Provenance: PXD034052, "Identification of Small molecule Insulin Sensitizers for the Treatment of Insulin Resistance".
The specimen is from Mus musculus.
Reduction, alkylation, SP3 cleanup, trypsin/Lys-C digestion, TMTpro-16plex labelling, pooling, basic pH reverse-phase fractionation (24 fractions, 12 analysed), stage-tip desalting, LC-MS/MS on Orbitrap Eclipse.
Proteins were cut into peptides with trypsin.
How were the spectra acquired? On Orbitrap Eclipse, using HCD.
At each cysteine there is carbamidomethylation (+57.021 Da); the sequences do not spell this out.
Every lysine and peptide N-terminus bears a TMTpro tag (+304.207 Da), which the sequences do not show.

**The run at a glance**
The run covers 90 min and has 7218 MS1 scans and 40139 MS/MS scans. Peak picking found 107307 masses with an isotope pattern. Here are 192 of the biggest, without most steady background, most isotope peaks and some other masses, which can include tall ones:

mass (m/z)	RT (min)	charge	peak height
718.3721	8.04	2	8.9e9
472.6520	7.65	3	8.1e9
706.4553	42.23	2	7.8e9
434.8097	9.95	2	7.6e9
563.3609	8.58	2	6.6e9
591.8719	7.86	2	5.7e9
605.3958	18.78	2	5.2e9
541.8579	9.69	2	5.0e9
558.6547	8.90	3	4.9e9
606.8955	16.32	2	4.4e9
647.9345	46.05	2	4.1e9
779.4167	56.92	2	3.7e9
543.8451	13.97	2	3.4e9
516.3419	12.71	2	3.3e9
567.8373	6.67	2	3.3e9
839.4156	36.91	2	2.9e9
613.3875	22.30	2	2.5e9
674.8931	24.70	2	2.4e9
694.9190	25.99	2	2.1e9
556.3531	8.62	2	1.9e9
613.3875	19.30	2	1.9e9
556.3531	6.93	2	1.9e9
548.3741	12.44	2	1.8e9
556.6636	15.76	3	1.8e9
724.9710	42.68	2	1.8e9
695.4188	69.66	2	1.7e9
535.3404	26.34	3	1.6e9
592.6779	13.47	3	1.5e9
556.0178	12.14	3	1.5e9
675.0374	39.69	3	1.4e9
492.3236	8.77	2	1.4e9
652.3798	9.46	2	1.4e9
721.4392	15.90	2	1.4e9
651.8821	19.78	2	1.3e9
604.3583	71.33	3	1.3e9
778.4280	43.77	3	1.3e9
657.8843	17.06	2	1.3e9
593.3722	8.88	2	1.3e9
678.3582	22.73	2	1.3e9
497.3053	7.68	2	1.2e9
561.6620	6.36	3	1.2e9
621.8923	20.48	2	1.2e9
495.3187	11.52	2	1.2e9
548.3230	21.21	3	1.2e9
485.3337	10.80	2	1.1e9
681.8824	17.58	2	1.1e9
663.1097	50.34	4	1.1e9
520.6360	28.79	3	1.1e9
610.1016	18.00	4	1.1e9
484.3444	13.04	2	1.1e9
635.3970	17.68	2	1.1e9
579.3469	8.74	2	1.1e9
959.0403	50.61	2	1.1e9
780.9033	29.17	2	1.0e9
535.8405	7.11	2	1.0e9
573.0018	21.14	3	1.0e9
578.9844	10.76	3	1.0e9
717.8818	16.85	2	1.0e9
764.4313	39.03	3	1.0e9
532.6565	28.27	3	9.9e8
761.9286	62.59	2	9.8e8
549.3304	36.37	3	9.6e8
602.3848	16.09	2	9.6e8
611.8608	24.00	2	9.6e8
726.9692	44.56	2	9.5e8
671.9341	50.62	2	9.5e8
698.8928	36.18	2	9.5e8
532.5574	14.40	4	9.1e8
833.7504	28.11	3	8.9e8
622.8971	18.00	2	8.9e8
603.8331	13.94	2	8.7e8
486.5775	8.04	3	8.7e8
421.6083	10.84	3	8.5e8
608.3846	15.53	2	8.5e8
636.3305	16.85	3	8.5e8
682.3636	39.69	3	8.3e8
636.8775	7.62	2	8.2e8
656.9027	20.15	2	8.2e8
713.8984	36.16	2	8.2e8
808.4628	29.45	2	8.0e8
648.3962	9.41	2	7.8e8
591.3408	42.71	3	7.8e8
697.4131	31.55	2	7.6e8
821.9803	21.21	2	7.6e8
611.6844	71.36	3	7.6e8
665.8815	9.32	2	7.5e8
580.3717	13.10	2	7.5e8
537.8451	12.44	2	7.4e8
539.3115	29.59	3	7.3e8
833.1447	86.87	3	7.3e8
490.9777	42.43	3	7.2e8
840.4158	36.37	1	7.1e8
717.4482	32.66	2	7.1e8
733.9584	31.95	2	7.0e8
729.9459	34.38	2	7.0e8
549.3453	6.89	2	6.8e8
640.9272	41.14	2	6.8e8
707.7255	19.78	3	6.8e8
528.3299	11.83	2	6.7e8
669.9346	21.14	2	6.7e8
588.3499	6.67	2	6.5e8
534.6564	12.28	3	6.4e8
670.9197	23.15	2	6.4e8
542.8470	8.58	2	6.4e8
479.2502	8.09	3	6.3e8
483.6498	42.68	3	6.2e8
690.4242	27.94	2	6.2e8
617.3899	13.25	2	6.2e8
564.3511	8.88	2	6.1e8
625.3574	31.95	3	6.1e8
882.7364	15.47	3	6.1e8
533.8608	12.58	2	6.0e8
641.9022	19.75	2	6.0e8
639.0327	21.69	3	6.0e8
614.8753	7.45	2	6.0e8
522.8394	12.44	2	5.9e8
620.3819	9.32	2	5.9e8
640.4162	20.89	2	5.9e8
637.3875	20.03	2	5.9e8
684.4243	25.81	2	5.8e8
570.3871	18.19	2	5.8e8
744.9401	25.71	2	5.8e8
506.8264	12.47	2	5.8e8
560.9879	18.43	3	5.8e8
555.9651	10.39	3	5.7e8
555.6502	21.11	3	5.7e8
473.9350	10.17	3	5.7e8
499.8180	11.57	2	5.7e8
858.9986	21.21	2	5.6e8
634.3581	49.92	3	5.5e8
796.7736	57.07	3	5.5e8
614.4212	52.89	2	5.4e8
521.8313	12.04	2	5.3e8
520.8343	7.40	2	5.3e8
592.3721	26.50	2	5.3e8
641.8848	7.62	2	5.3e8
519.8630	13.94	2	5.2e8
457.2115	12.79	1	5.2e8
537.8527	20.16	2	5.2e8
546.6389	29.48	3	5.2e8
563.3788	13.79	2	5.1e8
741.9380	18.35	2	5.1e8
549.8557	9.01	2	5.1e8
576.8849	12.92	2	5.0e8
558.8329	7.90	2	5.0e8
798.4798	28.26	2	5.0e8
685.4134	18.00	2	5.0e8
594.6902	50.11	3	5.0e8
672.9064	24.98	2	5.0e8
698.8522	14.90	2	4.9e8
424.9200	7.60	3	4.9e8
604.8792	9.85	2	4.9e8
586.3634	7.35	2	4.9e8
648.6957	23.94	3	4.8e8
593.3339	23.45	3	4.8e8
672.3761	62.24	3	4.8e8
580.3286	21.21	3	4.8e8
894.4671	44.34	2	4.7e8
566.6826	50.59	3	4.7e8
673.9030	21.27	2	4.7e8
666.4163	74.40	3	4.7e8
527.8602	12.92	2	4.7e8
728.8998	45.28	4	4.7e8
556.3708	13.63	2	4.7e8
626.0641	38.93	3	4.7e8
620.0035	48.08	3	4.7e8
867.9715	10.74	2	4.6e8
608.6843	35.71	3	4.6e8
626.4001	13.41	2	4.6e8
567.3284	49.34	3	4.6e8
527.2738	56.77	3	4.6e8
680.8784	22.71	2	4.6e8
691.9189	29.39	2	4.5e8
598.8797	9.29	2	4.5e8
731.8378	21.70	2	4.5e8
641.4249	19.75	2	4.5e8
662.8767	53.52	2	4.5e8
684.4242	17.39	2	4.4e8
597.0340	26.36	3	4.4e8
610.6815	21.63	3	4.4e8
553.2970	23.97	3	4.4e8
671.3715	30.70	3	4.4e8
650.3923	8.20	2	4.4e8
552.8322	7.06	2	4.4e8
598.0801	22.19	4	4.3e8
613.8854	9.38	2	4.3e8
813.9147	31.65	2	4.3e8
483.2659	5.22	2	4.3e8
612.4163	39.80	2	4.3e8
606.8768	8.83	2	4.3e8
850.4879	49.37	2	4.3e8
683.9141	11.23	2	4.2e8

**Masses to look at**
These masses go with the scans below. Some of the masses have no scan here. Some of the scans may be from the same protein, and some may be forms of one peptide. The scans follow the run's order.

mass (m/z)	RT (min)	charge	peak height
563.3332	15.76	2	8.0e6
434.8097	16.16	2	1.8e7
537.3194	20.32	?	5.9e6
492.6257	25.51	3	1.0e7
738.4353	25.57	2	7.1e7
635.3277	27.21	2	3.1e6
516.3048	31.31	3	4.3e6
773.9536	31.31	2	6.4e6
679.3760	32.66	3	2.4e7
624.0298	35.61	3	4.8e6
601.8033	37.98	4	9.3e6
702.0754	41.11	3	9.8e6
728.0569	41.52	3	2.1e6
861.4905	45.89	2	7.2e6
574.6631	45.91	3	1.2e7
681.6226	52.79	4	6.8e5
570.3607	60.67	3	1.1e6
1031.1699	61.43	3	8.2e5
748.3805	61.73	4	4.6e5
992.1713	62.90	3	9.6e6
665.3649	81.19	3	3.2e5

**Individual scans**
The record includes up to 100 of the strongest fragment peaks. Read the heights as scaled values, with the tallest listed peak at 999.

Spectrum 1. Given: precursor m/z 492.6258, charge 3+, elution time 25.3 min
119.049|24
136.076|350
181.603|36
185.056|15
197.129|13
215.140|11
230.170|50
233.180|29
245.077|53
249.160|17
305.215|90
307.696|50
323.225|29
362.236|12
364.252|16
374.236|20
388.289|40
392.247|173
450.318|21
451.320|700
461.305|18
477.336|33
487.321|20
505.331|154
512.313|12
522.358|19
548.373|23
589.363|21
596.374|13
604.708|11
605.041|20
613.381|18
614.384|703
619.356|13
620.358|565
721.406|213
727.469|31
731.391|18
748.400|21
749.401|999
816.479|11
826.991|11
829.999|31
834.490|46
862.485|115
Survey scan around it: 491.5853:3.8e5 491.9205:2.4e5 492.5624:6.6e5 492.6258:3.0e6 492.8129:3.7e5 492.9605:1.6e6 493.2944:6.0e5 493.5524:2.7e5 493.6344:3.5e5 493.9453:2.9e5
Interpretation: SIDEIYK (99%)
Fragment assignments:
136.08	imm(Y)
245.08	int. DE
305.22	whole tag
307.70	y2++
364.25	a1
392.25	b1
451.32	y1
477.34	a2
487.32	b2-H2O
505.33	b2
596.37	y2-H2O
614.38	y2
620.36	b3
721.41	a4
727.47	y3
731.39	b4-H2O
749.40	b4
834.49	a5
862.49	b5

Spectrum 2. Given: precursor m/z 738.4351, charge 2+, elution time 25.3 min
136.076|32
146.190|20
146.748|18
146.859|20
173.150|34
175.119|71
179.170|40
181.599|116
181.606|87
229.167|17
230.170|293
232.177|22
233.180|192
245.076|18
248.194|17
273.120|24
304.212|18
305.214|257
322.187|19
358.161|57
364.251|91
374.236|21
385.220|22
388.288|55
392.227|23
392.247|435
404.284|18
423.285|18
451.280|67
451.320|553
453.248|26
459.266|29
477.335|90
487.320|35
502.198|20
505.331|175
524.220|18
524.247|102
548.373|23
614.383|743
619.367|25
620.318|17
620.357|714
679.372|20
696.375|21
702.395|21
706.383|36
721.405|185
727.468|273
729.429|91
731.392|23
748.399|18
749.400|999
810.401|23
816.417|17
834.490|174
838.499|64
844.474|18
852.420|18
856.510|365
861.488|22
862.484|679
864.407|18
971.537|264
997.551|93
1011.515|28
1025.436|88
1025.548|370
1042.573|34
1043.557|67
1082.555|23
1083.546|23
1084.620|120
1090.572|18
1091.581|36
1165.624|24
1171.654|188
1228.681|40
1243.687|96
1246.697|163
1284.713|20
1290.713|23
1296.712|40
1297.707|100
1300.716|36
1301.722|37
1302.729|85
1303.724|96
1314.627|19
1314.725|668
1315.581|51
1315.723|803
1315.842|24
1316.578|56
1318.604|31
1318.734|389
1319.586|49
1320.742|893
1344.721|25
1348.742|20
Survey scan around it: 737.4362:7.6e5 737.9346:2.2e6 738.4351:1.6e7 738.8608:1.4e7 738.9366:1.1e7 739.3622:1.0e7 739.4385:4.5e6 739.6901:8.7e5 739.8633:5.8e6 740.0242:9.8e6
Same neutral mass as scan 1, in a different charge state and at about the same time. The peaks in common include that scan's b1, b2, b3, b4, b5, y1, y2 and y3.
Interpretation: SIDEIYK (99%)
Fragment assignments:
136.08	imm(Y)
245.08	int. DE
305.21	whole tag
358.16	int. IDE
364.25	a1
392.25	b1
451.32	y1
477.34	a2
487.32	b2-H2O
505.33	b2
614.38	y2
620.36	b3
721.41	a4
727.47	y3
729.43	parent-H2O++
731.39	b4-H2O
749.40	b4
834.49	a5
838.50	y4-H2O
844.47	b5-H2O
856.51	y4
862.48	b5
971.54	y5
997.55	a6
1025.55	b6
1084.62	y6

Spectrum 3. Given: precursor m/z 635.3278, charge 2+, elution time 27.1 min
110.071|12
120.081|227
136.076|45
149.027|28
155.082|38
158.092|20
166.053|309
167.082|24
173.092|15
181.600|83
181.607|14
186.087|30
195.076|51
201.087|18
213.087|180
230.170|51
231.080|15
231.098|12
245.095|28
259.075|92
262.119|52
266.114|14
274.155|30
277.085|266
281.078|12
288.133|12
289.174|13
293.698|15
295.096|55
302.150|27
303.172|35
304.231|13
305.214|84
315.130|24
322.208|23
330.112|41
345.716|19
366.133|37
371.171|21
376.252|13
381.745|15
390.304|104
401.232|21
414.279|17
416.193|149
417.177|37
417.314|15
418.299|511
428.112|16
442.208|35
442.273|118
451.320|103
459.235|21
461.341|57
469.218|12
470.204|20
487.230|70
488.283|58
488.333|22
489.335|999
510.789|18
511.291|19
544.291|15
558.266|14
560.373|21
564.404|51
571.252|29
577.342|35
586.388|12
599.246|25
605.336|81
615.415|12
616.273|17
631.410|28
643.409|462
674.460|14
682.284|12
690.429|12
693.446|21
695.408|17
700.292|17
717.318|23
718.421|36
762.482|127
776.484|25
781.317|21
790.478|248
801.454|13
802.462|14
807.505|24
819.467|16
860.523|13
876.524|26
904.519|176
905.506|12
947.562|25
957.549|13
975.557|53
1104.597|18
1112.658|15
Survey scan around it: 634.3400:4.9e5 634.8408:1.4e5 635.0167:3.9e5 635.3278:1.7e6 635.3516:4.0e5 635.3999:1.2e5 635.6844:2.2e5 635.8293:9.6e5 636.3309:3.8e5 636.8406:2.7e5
Interpretation: LAPGFNAEM(ox) (99%)
Fragment assignments:
120.08	imm(F)
155.08	int. PG
158.09	int. NA-CO
166.05	y1
173.09	int. AE-CO
186.09	int. NA
201.09	int. AE
231.10	y2-CH4SO
262.12	int. FN
277.09	y2-H2O
295.10	y2
302.15	int. PGF
305.21	whole tag
315.13	int. NAE
366.13	y3
390.30	a1
416.19	int. PGFN
418.30	b1
461.34	a2
487.23	int. PGFNA
489.34	b2
586.39	b3
615.42	a4
616.27	int. PGFNAE
643.41	b4
717.32	y7-CH4SO
762.48	a5
781.32	y7
790.48	b5
876.52	a6
904.52	b6
947.56	a7
957.55	b7-H2O
975.56	b7
1104.60	b8

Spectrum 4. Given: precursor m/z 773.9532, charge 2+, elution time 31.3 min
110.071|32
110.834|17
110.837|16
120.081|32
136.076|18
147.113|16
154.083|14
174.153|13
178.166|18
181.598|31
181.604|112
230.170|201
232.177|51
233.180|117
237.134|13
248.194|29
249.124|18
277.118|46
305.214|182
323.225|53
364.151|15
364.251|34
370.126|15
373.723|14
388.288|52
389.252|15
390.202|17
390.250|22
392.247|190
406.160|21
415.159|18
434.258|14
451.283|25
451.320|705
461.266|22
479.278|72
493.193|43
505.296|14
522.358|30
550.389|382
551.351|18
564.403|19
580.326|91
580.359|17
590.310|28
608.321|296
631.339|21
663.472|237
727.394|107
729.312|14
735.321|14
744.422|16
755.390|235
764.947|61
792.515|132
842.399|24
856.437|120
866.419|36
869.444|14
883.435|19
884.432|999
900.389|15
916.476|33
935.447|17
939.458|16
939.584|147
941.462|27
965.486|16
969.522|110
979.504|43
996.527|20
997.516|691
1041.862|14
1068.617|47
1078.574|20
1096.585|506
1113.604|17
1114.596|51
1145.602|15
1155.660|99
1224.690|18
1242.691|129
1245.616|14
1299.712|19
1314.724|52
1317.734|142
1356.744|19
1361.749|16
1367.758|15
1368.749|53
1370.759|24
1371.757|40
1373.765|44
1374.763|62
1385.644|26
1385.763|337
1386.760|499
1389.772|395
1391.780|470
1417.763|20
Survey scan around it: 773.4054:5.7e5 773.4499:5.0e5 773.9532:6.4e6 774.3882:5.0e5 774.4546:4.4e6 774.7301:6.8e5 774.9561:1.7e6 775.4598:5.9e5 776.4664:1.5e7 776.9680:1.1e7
Interpretation: SSEFEIVK (99%)
Fragment assignments:
120.08	imm(F)
249.12	int. EF-CO
277.12	int. EF
305.21	whole tag
364.15	int. SEF
364.25	a1
390.20	int. FEI
392.25	b1
406.16	int. EFE
451.28	a2
451.32	y1
461.27	b2-H2O
479.28	b2
493.19	int. SEFE
550.39	y2
580.33	a3
590.31	b3-H2O
608.32	b3
663.47	y3
727.39	a4
755.39	b4
764.95	parent-H2O++
792.52	y4
856.44	a5
866.42	b5-H2O
884.43	b5
939.58	y5
969.52	a6
979.50	b6-H2O
997.52	b6
1068.62	y6
1078.57	b7-H2O
1096.59	b7
1155.66	y7

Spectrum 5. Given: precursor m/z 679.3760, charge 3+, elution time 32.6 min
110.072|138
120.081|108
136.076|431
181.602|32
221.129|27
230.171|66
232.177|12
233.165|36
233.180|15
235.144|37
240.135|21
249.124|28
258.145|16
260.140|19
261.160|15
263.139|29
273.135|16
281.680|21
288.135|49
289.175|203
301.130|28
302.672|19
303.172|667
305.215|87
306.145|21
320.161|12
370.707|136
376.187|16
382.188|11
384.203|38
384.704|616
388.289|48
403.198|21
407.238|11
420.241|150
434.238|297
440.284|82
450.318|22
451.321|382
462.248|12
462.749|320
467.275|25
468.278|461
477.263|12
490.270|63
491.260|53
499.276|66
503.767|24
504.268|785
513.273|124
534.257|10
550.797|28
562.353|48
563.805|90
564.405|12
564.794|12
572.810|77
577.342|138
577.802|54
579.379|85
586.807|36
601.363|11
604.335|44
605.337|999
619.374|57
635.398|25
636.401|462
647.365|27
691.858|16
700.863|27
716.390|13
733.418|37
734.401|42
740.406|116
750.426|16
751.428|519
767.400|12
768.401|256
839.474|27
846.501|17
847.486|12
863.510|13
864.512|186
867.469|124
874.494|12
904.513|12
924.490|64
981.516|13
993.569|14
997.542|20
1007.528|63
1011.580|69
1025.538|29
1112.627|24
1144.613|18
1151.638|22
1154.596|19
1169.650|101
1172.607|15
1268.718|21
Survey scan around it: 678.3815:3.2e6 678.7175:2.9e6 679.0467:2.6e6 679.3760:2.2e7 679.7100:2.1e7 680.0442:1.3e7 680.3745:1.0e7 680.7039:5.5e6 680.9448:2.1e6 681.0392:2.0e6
Interpretation: YHYVGTFLDGQK (99%)
Fragment assignments:
110.07	imm(H)
120.08	imm(F)
136.08	imm(Y)
221.13	int. TF-CO
233.17	int. FL-CO
235.14	int. YV-CO
240.14	int. VGT-H2O
249.12	int. TF
258.15	int. VGT
261.16	int. FL
263.14	int. YV
273.14	int. HY-CO
281.68	y2-NH3++
288.14	int. GTF-H2O
301.13	int. HY
303.17	b2++
305.22	whole tag
306.15	int. GTF
320.16	int. YVG
376.19	int. FLD
384.70	b3++
434.24	b4++
440.28	a1
451.32	y1
462.75	b5++
468.28	b1
504.27	b6-H2O++
513.27	b6++
562.35	y2-NH3
577.34	a2
577.80	b7-H2O++
579.38	y2
586.81	b7++
605.34	b2
619.37	y3-NH3
636.40	y3
691.86	b9-H2O++
700.86	b9++
716.39	y10++
733.42	y4-H2O
734.40	y4-NH3
740.41	a3
751.43	y4
768.40	b3
839.47	a4
846.50	y5-H2O
847.49	y5-NH3
864.51	y5
867.47	b4
924.49	b5
993.57	y6-H2O
997.54	a6
1007.53	b6-H2O
1011.58	y6
1025.54	b6
1112.63	y7
1144.61	a7
1151.64	y8-H2O
1154.60	b7-H2O
1169.65	y8
1172.61	b7
1268.72	y9

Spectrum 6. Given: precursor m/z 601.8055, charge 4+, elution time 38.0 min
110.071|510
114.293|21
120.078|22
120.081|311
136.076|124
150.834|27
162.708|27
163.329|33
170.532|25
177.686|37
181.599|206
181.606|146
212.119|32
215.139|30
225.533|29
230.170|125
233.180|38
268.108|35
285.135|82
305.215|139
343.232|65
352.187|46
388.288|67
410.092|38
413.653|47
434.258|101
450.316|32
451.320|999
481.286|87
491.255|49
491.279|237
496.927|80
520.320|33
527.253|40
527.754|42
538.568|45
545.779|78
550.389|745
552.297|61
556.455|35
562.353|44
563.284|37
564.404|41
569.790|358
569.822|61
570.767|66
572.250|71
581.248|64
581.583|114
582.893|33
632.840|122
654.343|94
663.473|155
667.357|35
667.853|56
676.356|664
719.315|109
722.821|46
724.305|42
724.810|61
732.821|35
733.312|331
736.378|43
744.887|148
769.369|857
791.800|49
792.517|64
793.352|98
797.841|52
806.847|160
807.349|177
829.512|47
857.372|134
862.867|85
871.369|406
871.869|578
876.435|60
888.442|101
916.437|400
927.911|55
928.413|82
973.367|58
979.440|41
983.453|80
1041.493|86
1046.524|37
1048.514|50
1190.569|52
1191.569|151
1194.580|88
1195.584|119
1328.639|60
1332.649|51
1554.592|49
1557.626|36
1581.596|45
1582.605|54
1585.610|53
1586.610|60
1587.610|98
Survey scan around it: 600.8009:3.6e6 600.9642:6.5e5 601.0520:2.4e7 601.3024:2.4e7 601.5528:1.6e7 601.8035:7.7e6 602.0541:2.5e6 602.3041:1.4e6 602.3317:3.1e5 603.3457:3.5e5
Compared with scan 4, this peptide measures about 857.30 Da heavier. Recurring here: that scan's y1, y2, y3 and y4.
Interpretation: EGYDFHSSSEFEIVK with a sodium ion in place of a proton (+21.982 Da) (unlocalised) (90%)
Fragment assignments:
110.07	imm(H)
120.08	imm(F)
136.08	imm(Y)
285.14	int. FH
305.22	whole tag
434.26	b1
451.32	y1
491.28	b2
496.93	y10+++
527.25	b6++
527.75	b6++ isotope
550.39	y2
570.77	b7++
632.84	y8++
654.34	b3
663.47	y3
667.36	y9-H2O++
667.85	y9-H2O++ isotope
676.36	y9++
724.31	b10-H2O++
724.81	b10-H2O++ isotope
733.31	b10++
736.38	y10-NH3++
744.89	y10++
769.37	b4
792.52	y4
797.84	b11-H2O++
806.85	b11++
807.35	b11++ isotope
871.37	b12++
871.87	b12++ isotope
888.44	a5
916.44	b5
927.91	b13++
928.41	b13++ isotope

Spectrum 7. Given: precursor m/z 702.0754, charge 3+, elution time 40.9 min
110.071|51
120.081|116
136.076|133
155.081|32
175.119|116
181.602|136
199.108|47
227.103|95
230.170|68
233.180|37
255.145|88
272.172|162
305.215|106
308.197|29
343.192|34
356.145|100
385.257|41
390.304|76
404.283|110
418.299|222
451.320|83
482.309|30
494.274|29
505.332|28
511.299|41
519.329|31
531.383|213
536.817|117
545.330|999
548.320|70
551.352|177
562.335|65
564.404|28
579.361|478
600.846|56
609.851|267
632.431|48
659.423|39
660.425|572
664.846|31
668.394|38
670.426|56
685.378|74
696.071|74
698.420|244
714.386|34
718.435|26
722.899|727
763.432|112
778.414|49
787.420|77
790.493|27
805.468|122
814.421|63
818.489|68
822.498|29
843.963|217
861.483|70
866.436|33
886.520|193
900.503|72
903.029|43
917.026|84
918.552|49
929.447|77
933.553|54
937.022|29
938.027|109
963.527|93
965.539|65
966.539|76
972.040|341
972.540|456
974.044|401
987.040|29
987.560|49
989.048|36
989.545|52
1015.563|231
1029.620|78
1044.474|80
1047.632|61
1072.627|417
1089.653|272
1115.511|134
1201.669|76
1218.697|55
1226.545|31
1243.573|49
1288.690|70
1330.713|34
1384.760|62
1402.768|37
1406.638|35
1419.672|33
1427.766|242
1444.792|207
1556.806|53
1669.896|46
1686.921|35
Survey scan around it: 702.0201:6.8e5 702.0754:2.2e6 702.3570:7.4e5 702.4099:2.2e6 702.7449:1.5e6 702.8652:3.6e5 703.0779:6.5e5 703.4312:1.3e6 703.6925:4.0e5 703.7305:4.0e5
Interpretation: LLEPEEPGLSRPPLPR (99%)
Fragment assignments:
155.08	int. PG
175.12	y1
199.11	int. EP-CO
227.10	int. EP
255.15	y2-NH3
272.17	y2
305.22	whole tag
308.20	int. PPL
356.15	int. EPE
385.26	y3
390.30	a1
418.30	b1
482.31	y4
511.30	int. PGLSR
531.38	b2
536.82	y10-NH3++
545.33	y10++
562.34	y5-NH3
579.36	y5
600.85	y11-H2O++
609.85	y11++
632.43	a3
660.43	b3
696.07	parent-H2O+++
714.39	y13-NH3++
718.44	y6-NH3
722.90	y13++
763.43	b11++
778.41	y14-H2O++
787.42	y14++
805.47	y7-NH3
822.50	y7
843.96	y15++
886.52	b5
917.03	b14++
918.55	y8-NH3
1015.56	b6
1072.63	y10-NH3
1089.65	y10
1201.67	y11-NH3
1218.70	y11
1330.71	y12-NH3
1427.77	y13-NH3
1444.79	y13
1556.81	y14-NH3
1669.90	y15-NH3
1686.92	y15

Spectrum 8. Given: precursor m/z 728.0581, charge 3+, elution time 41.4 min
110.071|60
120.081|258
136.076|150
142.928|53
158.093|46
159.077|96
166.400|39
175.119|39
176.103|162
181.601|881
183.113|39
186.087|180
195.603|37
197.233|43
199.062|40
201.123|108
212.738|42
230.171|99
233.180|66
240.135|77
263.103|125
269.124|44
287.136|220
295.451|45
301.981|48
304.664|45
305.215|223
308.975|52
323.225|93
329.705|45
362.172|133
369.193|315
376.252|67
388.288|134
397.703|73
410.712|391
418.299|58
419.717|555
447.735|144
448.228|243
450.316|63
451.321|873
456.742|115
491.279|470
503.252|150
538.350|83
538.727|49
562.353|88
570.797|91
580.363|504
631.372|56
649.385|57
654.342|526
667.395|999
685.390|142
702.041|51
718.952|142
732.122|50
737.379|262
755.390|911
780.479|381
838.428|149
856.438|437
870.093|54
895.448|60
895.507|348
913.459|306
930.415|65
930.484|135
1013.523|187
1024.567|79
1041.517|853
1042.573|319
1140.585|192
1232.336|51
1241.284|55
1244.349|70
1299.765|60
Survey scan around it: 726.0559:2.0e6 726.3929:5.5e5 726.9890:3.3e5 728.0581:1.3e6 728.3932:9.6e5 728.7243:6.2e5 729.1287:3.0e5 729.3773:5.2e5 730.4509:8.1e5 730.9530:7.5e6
Interpretation: ADYTTGQVFDLSEK (99%)
Fragment assignments:
120.08	imm(F)
136.08	imm(Y)
158.09	int. GQ-CO
159.08	int. TG
183.11	int. LS-H2O
186.09	int. GQ
201.12	int. LS
263.10	int. FD
269.12	int. TGQ-H2O
287.14	int. TGQ
305.22	whole tag
362.17	int. VFD
376.25	b1
451.32	y1
491.28	b2
562.35	y2-H2O
580.36	y2
649.39	y3-H2O
654.34	b3
667.40	y3
737.38	b4-H2O
755.39	b4
780.48	y4
838.43	b5-H2O
856.44	b5
895.45	b6-H2O
895.51	y5
913.46	b6
1013.52	a7
1024.57	y6-H2O
1041.52	b7
1042.57	y6
1140.59	b8

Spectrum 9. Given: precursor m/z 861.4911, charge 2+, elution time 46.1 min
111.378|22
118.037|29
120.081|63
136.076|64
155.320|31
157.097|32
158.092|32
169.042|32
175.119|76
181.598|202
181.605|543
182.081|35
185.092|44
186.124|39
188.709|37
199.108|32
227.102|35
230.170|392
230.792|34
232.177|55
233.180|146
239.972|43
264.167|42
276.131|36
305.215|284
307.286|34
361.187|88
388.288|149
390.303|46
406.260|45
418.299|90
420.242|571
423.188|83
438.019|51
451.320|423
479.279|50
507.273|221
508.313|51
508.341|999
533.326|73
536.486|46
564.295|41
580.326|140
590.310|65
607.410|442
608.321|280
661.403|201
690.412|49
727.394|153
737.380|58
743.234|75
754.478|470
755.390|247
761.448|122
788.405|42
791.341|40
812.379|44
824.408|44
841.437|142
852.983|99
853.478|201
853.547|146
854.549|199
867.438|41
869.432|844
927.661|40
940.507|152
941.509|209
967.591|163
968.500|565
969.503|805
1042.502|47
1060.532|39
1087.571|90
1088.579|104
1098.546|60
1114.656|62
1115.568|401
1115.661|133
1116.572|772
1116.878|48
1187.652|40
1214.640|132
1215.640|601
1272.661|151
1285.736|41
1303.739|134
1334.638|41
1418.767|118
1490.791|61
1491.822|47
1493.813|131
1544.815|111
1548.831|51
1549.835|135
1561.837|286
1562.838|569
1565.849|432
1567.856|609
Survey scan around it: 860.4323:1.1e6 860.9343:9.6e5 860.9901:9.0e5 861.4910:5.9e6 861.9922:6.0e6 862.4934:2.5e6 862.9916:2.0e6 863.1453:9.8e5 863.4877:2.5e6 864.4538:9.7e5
Interpretation: DSTFNVFVGK (99%)
Fragment assignments:
120.08	imm(F)
305.22	whole tag
361.19	int. FNV
420.24	b1
451.32	y1
479.28	a2
507.27	b2
508.34	y2
580.33	a3
590.31	b3-H2O
607.41	y3
608.32	b3
727.39	a4
737.38	b4-H2O
754.48	y4
755.39	b4
841.44	a5
852.98	parent-NH3++
853.48	parent-NH3++ isotope
853.55	y5
869.43	b5
940.51	a6
967.59	y6
968.50	b6
1087.57	a7
1088.58	a7 isotope
1098.55	b7-NH3
1114.66	y7
1115.57	b7
1214.64	b8

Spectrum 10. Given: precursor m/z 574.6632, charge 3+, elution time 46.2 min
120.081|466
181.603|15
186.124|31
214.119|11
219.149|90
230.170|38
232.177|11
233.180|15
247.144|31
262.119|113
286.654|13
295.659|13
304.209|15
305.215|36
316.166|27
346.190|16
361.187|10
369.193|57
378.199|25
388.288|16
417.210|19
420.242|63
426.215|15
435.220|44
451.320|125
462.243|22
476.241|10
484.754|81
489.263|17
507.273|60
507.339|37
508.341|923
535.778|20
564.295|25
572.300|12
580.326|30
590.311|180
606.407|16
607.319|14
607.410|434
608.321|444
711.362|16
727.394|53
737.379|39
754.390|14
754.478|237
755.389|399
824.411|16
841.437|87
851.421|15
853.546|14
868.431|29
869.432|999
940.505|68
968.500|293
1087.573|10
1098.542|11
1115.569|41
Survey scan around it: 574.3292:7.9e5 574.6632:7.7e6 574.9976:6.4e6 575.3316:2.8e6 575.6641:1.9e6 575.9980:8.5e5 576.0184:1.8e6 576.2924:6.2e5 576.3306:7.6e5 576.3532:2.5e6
Same neutral mass as scan 9, in a different charge state and at about the same time. Shared peaks include that scan's b5, b6, b7, y1, y2, y3, y4 and y5.
Interpretation: DSTFNVFVGK (99%)
Fragment assignments:
120.08	imm(F)
186.12	int. NV-CO
214.12	int. NV
219.15	int. VF-CO
247.14	int. VF
262.12	int. FN
304.21	y3++
305.22	whole tag
361.19	int. FNV
420.24	b1
451.32	y1
489.26	b2-H2O
507.27	b2
508.34	y2
580.33	a3
590.31	b3-H2O
607.41	y3
608.32	b3
727.39	a4
737.38	b4-H2O
754.48	y4
755.39	b4
841.44	a5
851.42	b5-H2O
853.55	y5
869.43	b5
940.51	a6
968.50	b6
1087.57	a7
1098.54	b7-NH3
1115.57	b7

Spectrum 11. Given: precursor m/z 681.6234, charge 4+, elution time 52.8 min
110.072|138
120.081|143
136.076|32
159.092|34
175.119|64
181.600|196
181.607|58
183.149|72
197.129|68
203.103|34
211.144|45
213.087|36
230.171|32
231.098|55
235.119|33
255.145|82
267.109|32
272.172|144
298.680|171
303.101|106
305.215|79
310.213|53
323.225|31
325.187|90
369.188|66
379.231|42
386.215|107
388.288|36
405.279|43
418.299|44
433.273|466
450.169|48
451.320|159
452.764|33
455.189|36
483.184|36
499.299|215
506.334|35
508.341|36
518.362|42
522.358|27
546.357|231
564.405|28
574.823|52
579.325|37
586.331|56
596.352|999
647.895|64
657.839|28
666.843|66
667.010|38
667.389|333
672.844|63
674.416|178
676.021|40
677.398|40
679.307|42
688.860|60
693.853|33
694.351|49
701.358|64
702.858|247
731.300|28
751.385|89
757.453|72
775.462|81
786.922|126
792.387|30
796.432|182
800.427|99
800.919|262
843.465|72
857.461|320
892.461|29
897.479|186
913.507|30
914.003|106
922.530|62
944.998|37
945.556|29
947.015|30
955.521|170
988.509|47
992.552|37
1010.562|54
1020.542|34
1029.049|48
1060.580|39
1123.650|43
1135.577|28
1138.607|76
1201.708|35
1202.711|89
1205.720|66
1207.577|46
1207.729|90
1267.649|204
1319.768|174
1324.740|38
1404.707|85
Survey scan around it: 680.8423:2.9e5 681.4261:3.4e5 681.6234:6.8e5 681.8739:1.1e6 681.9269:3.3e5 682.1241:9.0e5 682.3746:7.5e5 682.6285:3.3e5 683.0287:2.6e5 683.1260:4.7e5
Interpretation: QLQTFSEEHPVLLTEAPLNPR (99%)
Fragment assignments:
110.07	imm(H)
120.08	imm(F)
175.12	y1
183.15	int. PL-CO
197.13	int. PV
203.10	int. TE-CO
211.14	int. PL
213.09	int. TE-H2O
231.10	int. TE
235.12	int. HP
255.15	y2-NH3
267.11	int. EH
272.17	y2
298.68	y5++
305.22	whole tag
310.21	int. PVL
325.19	int. PLN
369.19	y3-NH3
386.22	y3
405.28	a1
433.27	b1
483.18	int. SEEH
499.30	y4
518.36	a2
546.36	b2
579.33	y5-NH3
596.35	y5
667.39	y6
674.42	b3
693.85	b9-H2O++
694.35	b9-NH3++
702.86	b9++
751.39	b10++
757.45	b4-H2O
775.46	b4
796.43	y7
800.92	b11++
857.46	b12++
897.48	y8
914.00	b13++
922.53	b5
955.52	b14-H2O++
1010.56	y9
1020.54	b15-NH3++
1029.05	b15++
1123.65	y10
1138.61	b7
1267.65	b8
1319.77	y12
1404.71	b9

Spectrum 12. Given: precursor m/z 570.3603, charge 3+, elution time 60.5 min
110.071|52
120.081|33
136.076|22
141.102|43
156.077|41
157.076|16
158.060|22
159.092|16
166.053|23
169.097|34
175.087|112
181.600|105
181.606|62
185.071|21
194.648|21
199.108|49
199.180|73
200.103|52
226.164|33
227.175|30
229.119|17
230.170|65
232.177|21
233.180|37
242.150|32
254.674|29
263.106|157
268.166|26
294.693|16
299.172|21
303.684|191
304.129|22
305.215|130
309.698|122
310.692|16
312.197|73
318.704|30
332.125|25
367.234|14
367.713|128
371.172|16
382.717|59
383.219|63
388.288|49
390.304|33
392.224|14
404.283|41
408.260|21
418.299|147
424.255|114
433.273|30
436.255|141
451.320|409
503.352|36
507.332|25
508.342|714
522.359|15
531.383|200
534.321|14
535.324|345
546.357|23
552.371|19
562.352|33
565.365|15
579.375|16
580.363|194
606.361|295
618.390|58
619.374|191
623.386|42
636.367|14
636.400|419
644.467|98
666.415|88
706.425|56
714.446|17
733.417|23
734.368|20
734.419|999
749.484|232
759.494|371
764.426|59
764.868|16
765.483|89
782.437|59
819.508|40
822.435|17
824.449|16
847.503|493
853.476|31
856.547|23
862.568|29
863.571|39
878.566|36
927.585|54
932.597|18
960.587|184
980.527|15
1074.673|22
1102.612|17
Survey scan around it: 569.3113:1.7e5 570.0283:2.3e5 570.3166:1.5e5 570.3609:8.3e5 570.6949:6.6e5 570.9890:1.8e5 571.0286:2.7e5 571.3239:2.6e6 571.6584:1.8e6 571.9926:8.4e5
Interpretation: MVAQLLIQGK (99%)
Fragment assignments:
199.18	int. LL-CO
200.10	int. AQ
226.16	y1++
227.18	int. LL
242.15	int. QL
254.67	y2++
299.17	int. VAQ
305.22	whole tag
318.70	y3++
408.26	a1
436.26	b1
451.32	y1
507.33	a2
508.34	y2
535.32	b2
606.36	b3
618.39	y3-H2O
619.37	y3-NH3
636.40	y3
706.43	a4
734.42	b4
749.48	y4
819.51	a5
847.50	b5
862.57	y5
932.60	a6
960.59	b6

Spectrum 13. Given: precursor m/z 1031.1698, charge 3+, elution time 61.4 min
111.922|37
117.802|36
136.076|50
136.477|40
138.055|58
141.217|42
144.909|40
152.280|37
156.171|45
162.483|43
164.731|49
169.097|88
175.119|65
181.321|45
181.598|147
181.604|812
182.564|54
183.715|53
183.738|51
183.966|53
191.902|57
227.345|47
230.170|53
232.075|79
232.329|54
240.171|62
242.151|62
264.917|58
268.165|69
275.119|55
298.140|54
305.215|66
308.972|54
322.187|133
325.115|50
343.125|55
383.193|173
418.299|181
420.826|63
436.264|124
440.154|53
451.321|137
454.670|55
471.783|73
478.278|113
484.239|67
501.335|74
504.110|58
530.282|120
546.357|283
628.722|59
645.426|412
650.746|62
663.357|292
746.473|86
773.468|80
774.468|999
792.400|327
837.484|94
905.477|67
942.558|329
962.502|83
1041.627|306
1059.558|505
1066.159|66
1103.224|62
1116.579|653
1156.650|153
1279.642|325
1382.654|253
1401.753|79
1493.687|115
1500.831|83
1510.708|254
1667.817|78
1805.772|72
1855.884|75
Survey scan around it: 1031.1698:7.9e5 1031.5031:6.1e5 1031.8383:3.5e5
Interpretation: none found

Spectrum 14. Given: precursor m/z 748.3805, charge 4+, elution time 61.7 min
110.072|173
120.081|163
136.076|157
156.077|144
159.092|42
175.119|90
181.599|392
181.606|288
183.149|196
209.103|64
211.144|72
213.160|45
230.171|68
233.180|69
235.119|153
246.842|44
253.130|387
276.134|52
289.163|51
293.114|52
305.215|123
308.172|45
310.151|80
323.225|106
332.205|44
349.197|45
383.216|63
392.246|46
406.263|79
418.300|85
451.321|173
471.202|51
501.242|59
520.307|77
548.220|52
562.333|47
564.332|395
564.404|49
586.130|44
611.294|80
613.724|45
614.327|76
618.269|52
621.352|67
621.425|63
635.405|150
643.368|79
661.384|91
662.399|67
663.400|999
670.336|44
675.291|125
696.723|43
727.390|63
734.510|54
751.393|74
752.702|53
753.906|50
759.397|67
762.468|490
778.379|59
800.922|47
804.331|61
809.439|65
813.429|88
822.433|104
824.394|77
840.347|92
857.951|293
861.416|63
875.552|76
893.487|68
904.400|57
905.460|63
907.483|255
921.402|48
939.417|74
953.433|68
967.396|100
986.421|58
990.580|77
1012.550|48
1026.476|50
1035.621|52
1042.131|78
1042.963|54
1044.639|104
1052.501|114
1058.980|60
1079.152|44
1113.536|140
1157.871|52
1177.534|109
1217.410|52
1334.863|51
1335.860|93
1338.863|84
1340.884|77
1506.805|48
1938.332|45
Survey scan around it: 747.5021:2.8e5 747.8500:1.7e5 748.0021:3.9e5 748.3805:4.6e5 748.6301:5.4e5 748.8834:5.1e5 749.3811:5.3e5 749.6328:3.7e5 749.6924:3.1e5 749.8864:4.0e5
Interpretation: TTGVVLDSGDGVTHAVPIYEGFAM(ox)PH (99%)
Fragment assignments:
110.07	imm(H)
120.08	imm(F)
136.08	imm(Y)
156.08	y1
183.15	int. PI-CO
209.10	int. HA
211.14	int. PI
213.16	int. VL
235.12	y2-H2O
253.13	y2
276.13	int. GFA
293.11	int. YE
305.22	whole tag
308.17	int. HAV
310.15	int. THA
406.26	b1
471.20	y4
564.33	b3
611.29	y6-CH4SO
618.27	y5
635.41	a4
663.40	b4
675.29	y6
762.47	b5
804.33	y7
813.43	b14-H2O++
822.43	b14++
857.95	b15++
875.55	b6
907.48	b16++
967.40	y8
990.58	b7
1012.55	b18++
1113.54	y10-CH4SO
1177.53	y10
1506.81	b13

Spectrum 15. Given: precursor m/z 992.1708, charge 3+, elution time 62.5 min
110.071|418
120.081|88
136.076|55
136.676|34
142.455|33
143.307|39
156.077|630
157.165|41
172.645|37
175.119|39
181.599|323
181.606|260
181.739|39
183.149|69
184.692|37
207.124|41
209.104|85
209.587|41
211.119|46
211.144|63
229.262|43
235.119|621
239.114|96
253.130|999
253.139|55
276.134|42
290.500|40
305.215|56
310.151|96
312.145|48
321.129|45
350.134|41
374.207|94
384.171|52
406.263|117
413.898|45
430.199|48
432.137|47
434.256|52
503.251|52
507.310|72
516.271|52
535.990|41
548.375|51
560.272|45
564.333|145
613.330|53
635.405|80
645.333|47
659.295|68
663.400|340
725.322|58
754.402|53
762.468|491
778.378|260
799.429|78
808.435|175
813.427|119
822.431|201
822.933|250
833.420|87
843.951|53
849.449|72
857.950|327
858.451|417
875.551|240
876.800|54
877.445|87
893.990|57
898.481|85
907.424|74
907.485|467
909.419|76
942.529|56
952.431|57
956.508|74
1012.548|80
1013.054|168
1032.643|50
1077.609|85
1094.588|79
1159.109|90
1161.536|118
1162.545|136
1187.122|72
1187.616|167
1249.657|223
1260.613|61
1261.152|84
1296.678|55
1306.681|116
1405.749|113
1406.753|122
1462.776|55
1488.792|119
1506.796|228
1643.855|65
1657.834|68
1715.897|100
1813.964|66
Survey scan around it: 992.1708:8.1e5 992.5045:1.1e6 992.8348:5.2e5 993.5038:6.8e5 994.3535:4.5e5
Against scan 14, this peptide measures about 16.00 Da lighter. Shared peaks include scan 14's b6, b13, b14++, b15++, b16++, b18++, y1 and y2. Shifted by that mass: that scan's y6 to 659.30, y10 to 1161.54.
Interpretation: TTGVVLDSGDGVTHAVPIYEGFAMPH (99%)
Fragment assignments:
110.07	imm(H)
120.08	imm(F)
136.08	imm(Y)
156.08	y1
183.15	int. PI-CO
209.10	int. HA
211.12	int. TH-CO
211.14	int. PI
235.12	y2-H2O
239.11	int. TH
253.13	y2
276.13	int. GFA
305.22	whole tag
310.15	int. THA
350.13	int. YEG
374.21	int. PIY
384.17	y3
406.26	b1
503.25	int. PIYE
507.31	b2
560.27	int. PIYEG
564.33	b3
635.41	a4
659.30	y6
663.40	b4
762.47	b5
813.43	b14-H2O++
822.43	b14++
822.93	b14++ isotope
857.95	b15++
858.45	b15++ isotope
875.55	b6
898.48	b16-H2O++
907.49	b16++
1012.55	b18++
1013.05	b18++ isotope
1077.61	b8
1161.54	y10
1162.55	y10 isotope
1187.12	b21++
1187.62	b21++ isotope
1249.66	b10
1260.61	y11
1306.68	b11
1405.75	b12
1406.75	b12 isotope
1488.79	b13-H2O
1506.80	b13
1643.86	b14
1813.96	b16

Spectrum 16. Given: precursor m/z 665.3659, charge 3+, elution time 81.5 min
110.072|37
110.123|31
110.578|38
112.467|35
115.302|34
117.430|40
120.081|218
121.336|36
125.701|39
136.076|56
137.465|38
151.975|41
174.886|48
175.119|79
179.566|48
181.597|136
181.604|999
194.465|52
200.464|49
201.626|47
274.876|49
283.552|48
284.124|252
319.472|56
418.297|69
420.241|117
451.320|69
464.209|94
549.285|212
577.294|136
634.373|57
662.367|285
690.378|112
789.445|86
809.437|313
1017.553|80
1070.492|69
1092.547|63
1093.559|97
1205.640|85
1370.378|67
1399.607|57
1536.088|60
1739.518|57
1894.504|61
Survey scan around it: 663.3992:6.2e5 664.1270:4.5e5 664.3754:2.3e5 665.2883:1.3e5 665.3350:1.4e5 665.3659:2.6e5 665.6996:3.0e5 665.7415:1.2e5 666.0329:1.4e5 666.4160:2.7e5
Interpretation: DEIFPADLVLLSSDR (99%)
Fragment assignments:
120.08	imm(F)
175.12	y1
284.12	int. PAD
420.24	b1
464.21	y4
549.29	b2
577.29	y5
634.37	a3
662.37	b3
690.38	y6
789.45	y7
809.44	b4
1017.55	y9
1092.55	b7
1205.64	b8

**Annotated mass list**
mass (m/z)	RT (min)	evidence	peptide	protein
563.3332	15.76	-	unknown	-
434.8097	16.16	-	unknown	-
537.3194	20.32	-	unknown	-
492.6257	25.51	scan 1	SIDEIYK	Cops5
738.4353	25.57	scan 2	SIDEIYK	Cops5
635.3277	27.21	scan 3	LAPGFNAEM(ox)	Fkbp9
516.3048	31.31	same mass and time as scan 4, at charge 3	SSEFEIVK	Actr1a
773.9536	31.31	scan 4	SSEFEIVK	Actr1a
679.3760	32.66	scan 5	YHYVGTFLDGQK	Fkbp9
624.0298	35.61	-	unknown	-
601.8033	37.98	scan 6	EGYDFHSSSEFEIVK plus a sodium ion in place of a proton (+21.982 Da), site not determined	Actr1a
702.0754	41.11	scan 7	LLEPEEPGLSRPPLPR	Afdn
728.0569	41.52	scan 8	ADYTTGQVFDLSEK	Cops5
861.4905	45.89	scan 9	DSTFNVFVGK	Fkbp9
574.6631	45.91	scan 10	DSTFNVFVGK	Fkbp9
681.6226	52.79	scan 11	QLQTFSEEHPVLLTEAPLNPR	Actr1a
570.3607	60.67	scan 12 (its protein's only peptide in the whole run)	MVAQLLIQGK	Hspbap1 (rests on one peptide)
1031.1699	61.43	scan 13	unknown	-
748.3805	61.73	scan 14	TTGVVLDSGDGVTHAVPIYEGFAM(ox)PH	Actr1a (or a close relative)
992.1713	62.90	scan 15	TTGVVLDSGDGVTHAVPIYEGFAMPH	Actr1a (or a close relative)
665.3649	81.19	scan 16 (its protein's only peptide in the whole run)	DEIFPADLVLLSSDR	Atp11b (rests on one peptide)

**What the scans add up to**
- Scans 1, 2 and 8: 2 peptides of COP9 signalosome complex subunit 5 (Cops5, O35864). These scans cover residues 24-30 and 259-272 of its 334 residues.
- Scans 3, 5, 9 and 10: 3 peptides of Peptidyl-prolyl cis-trans isomerase FKBP9 (Fkbp9, Q9Z247). These scans cover residues 59-70, 78-87 and 528-536 of its 570 residues.
- Scans 4, 6, 11, 14 and 15: 4 peptides of Alpha-centractin (Actr1a, P61164). These scans cover residues 98-118, 153-178 and 201-215 of its 376 residues. 1 of the peptides could also come from a close relative.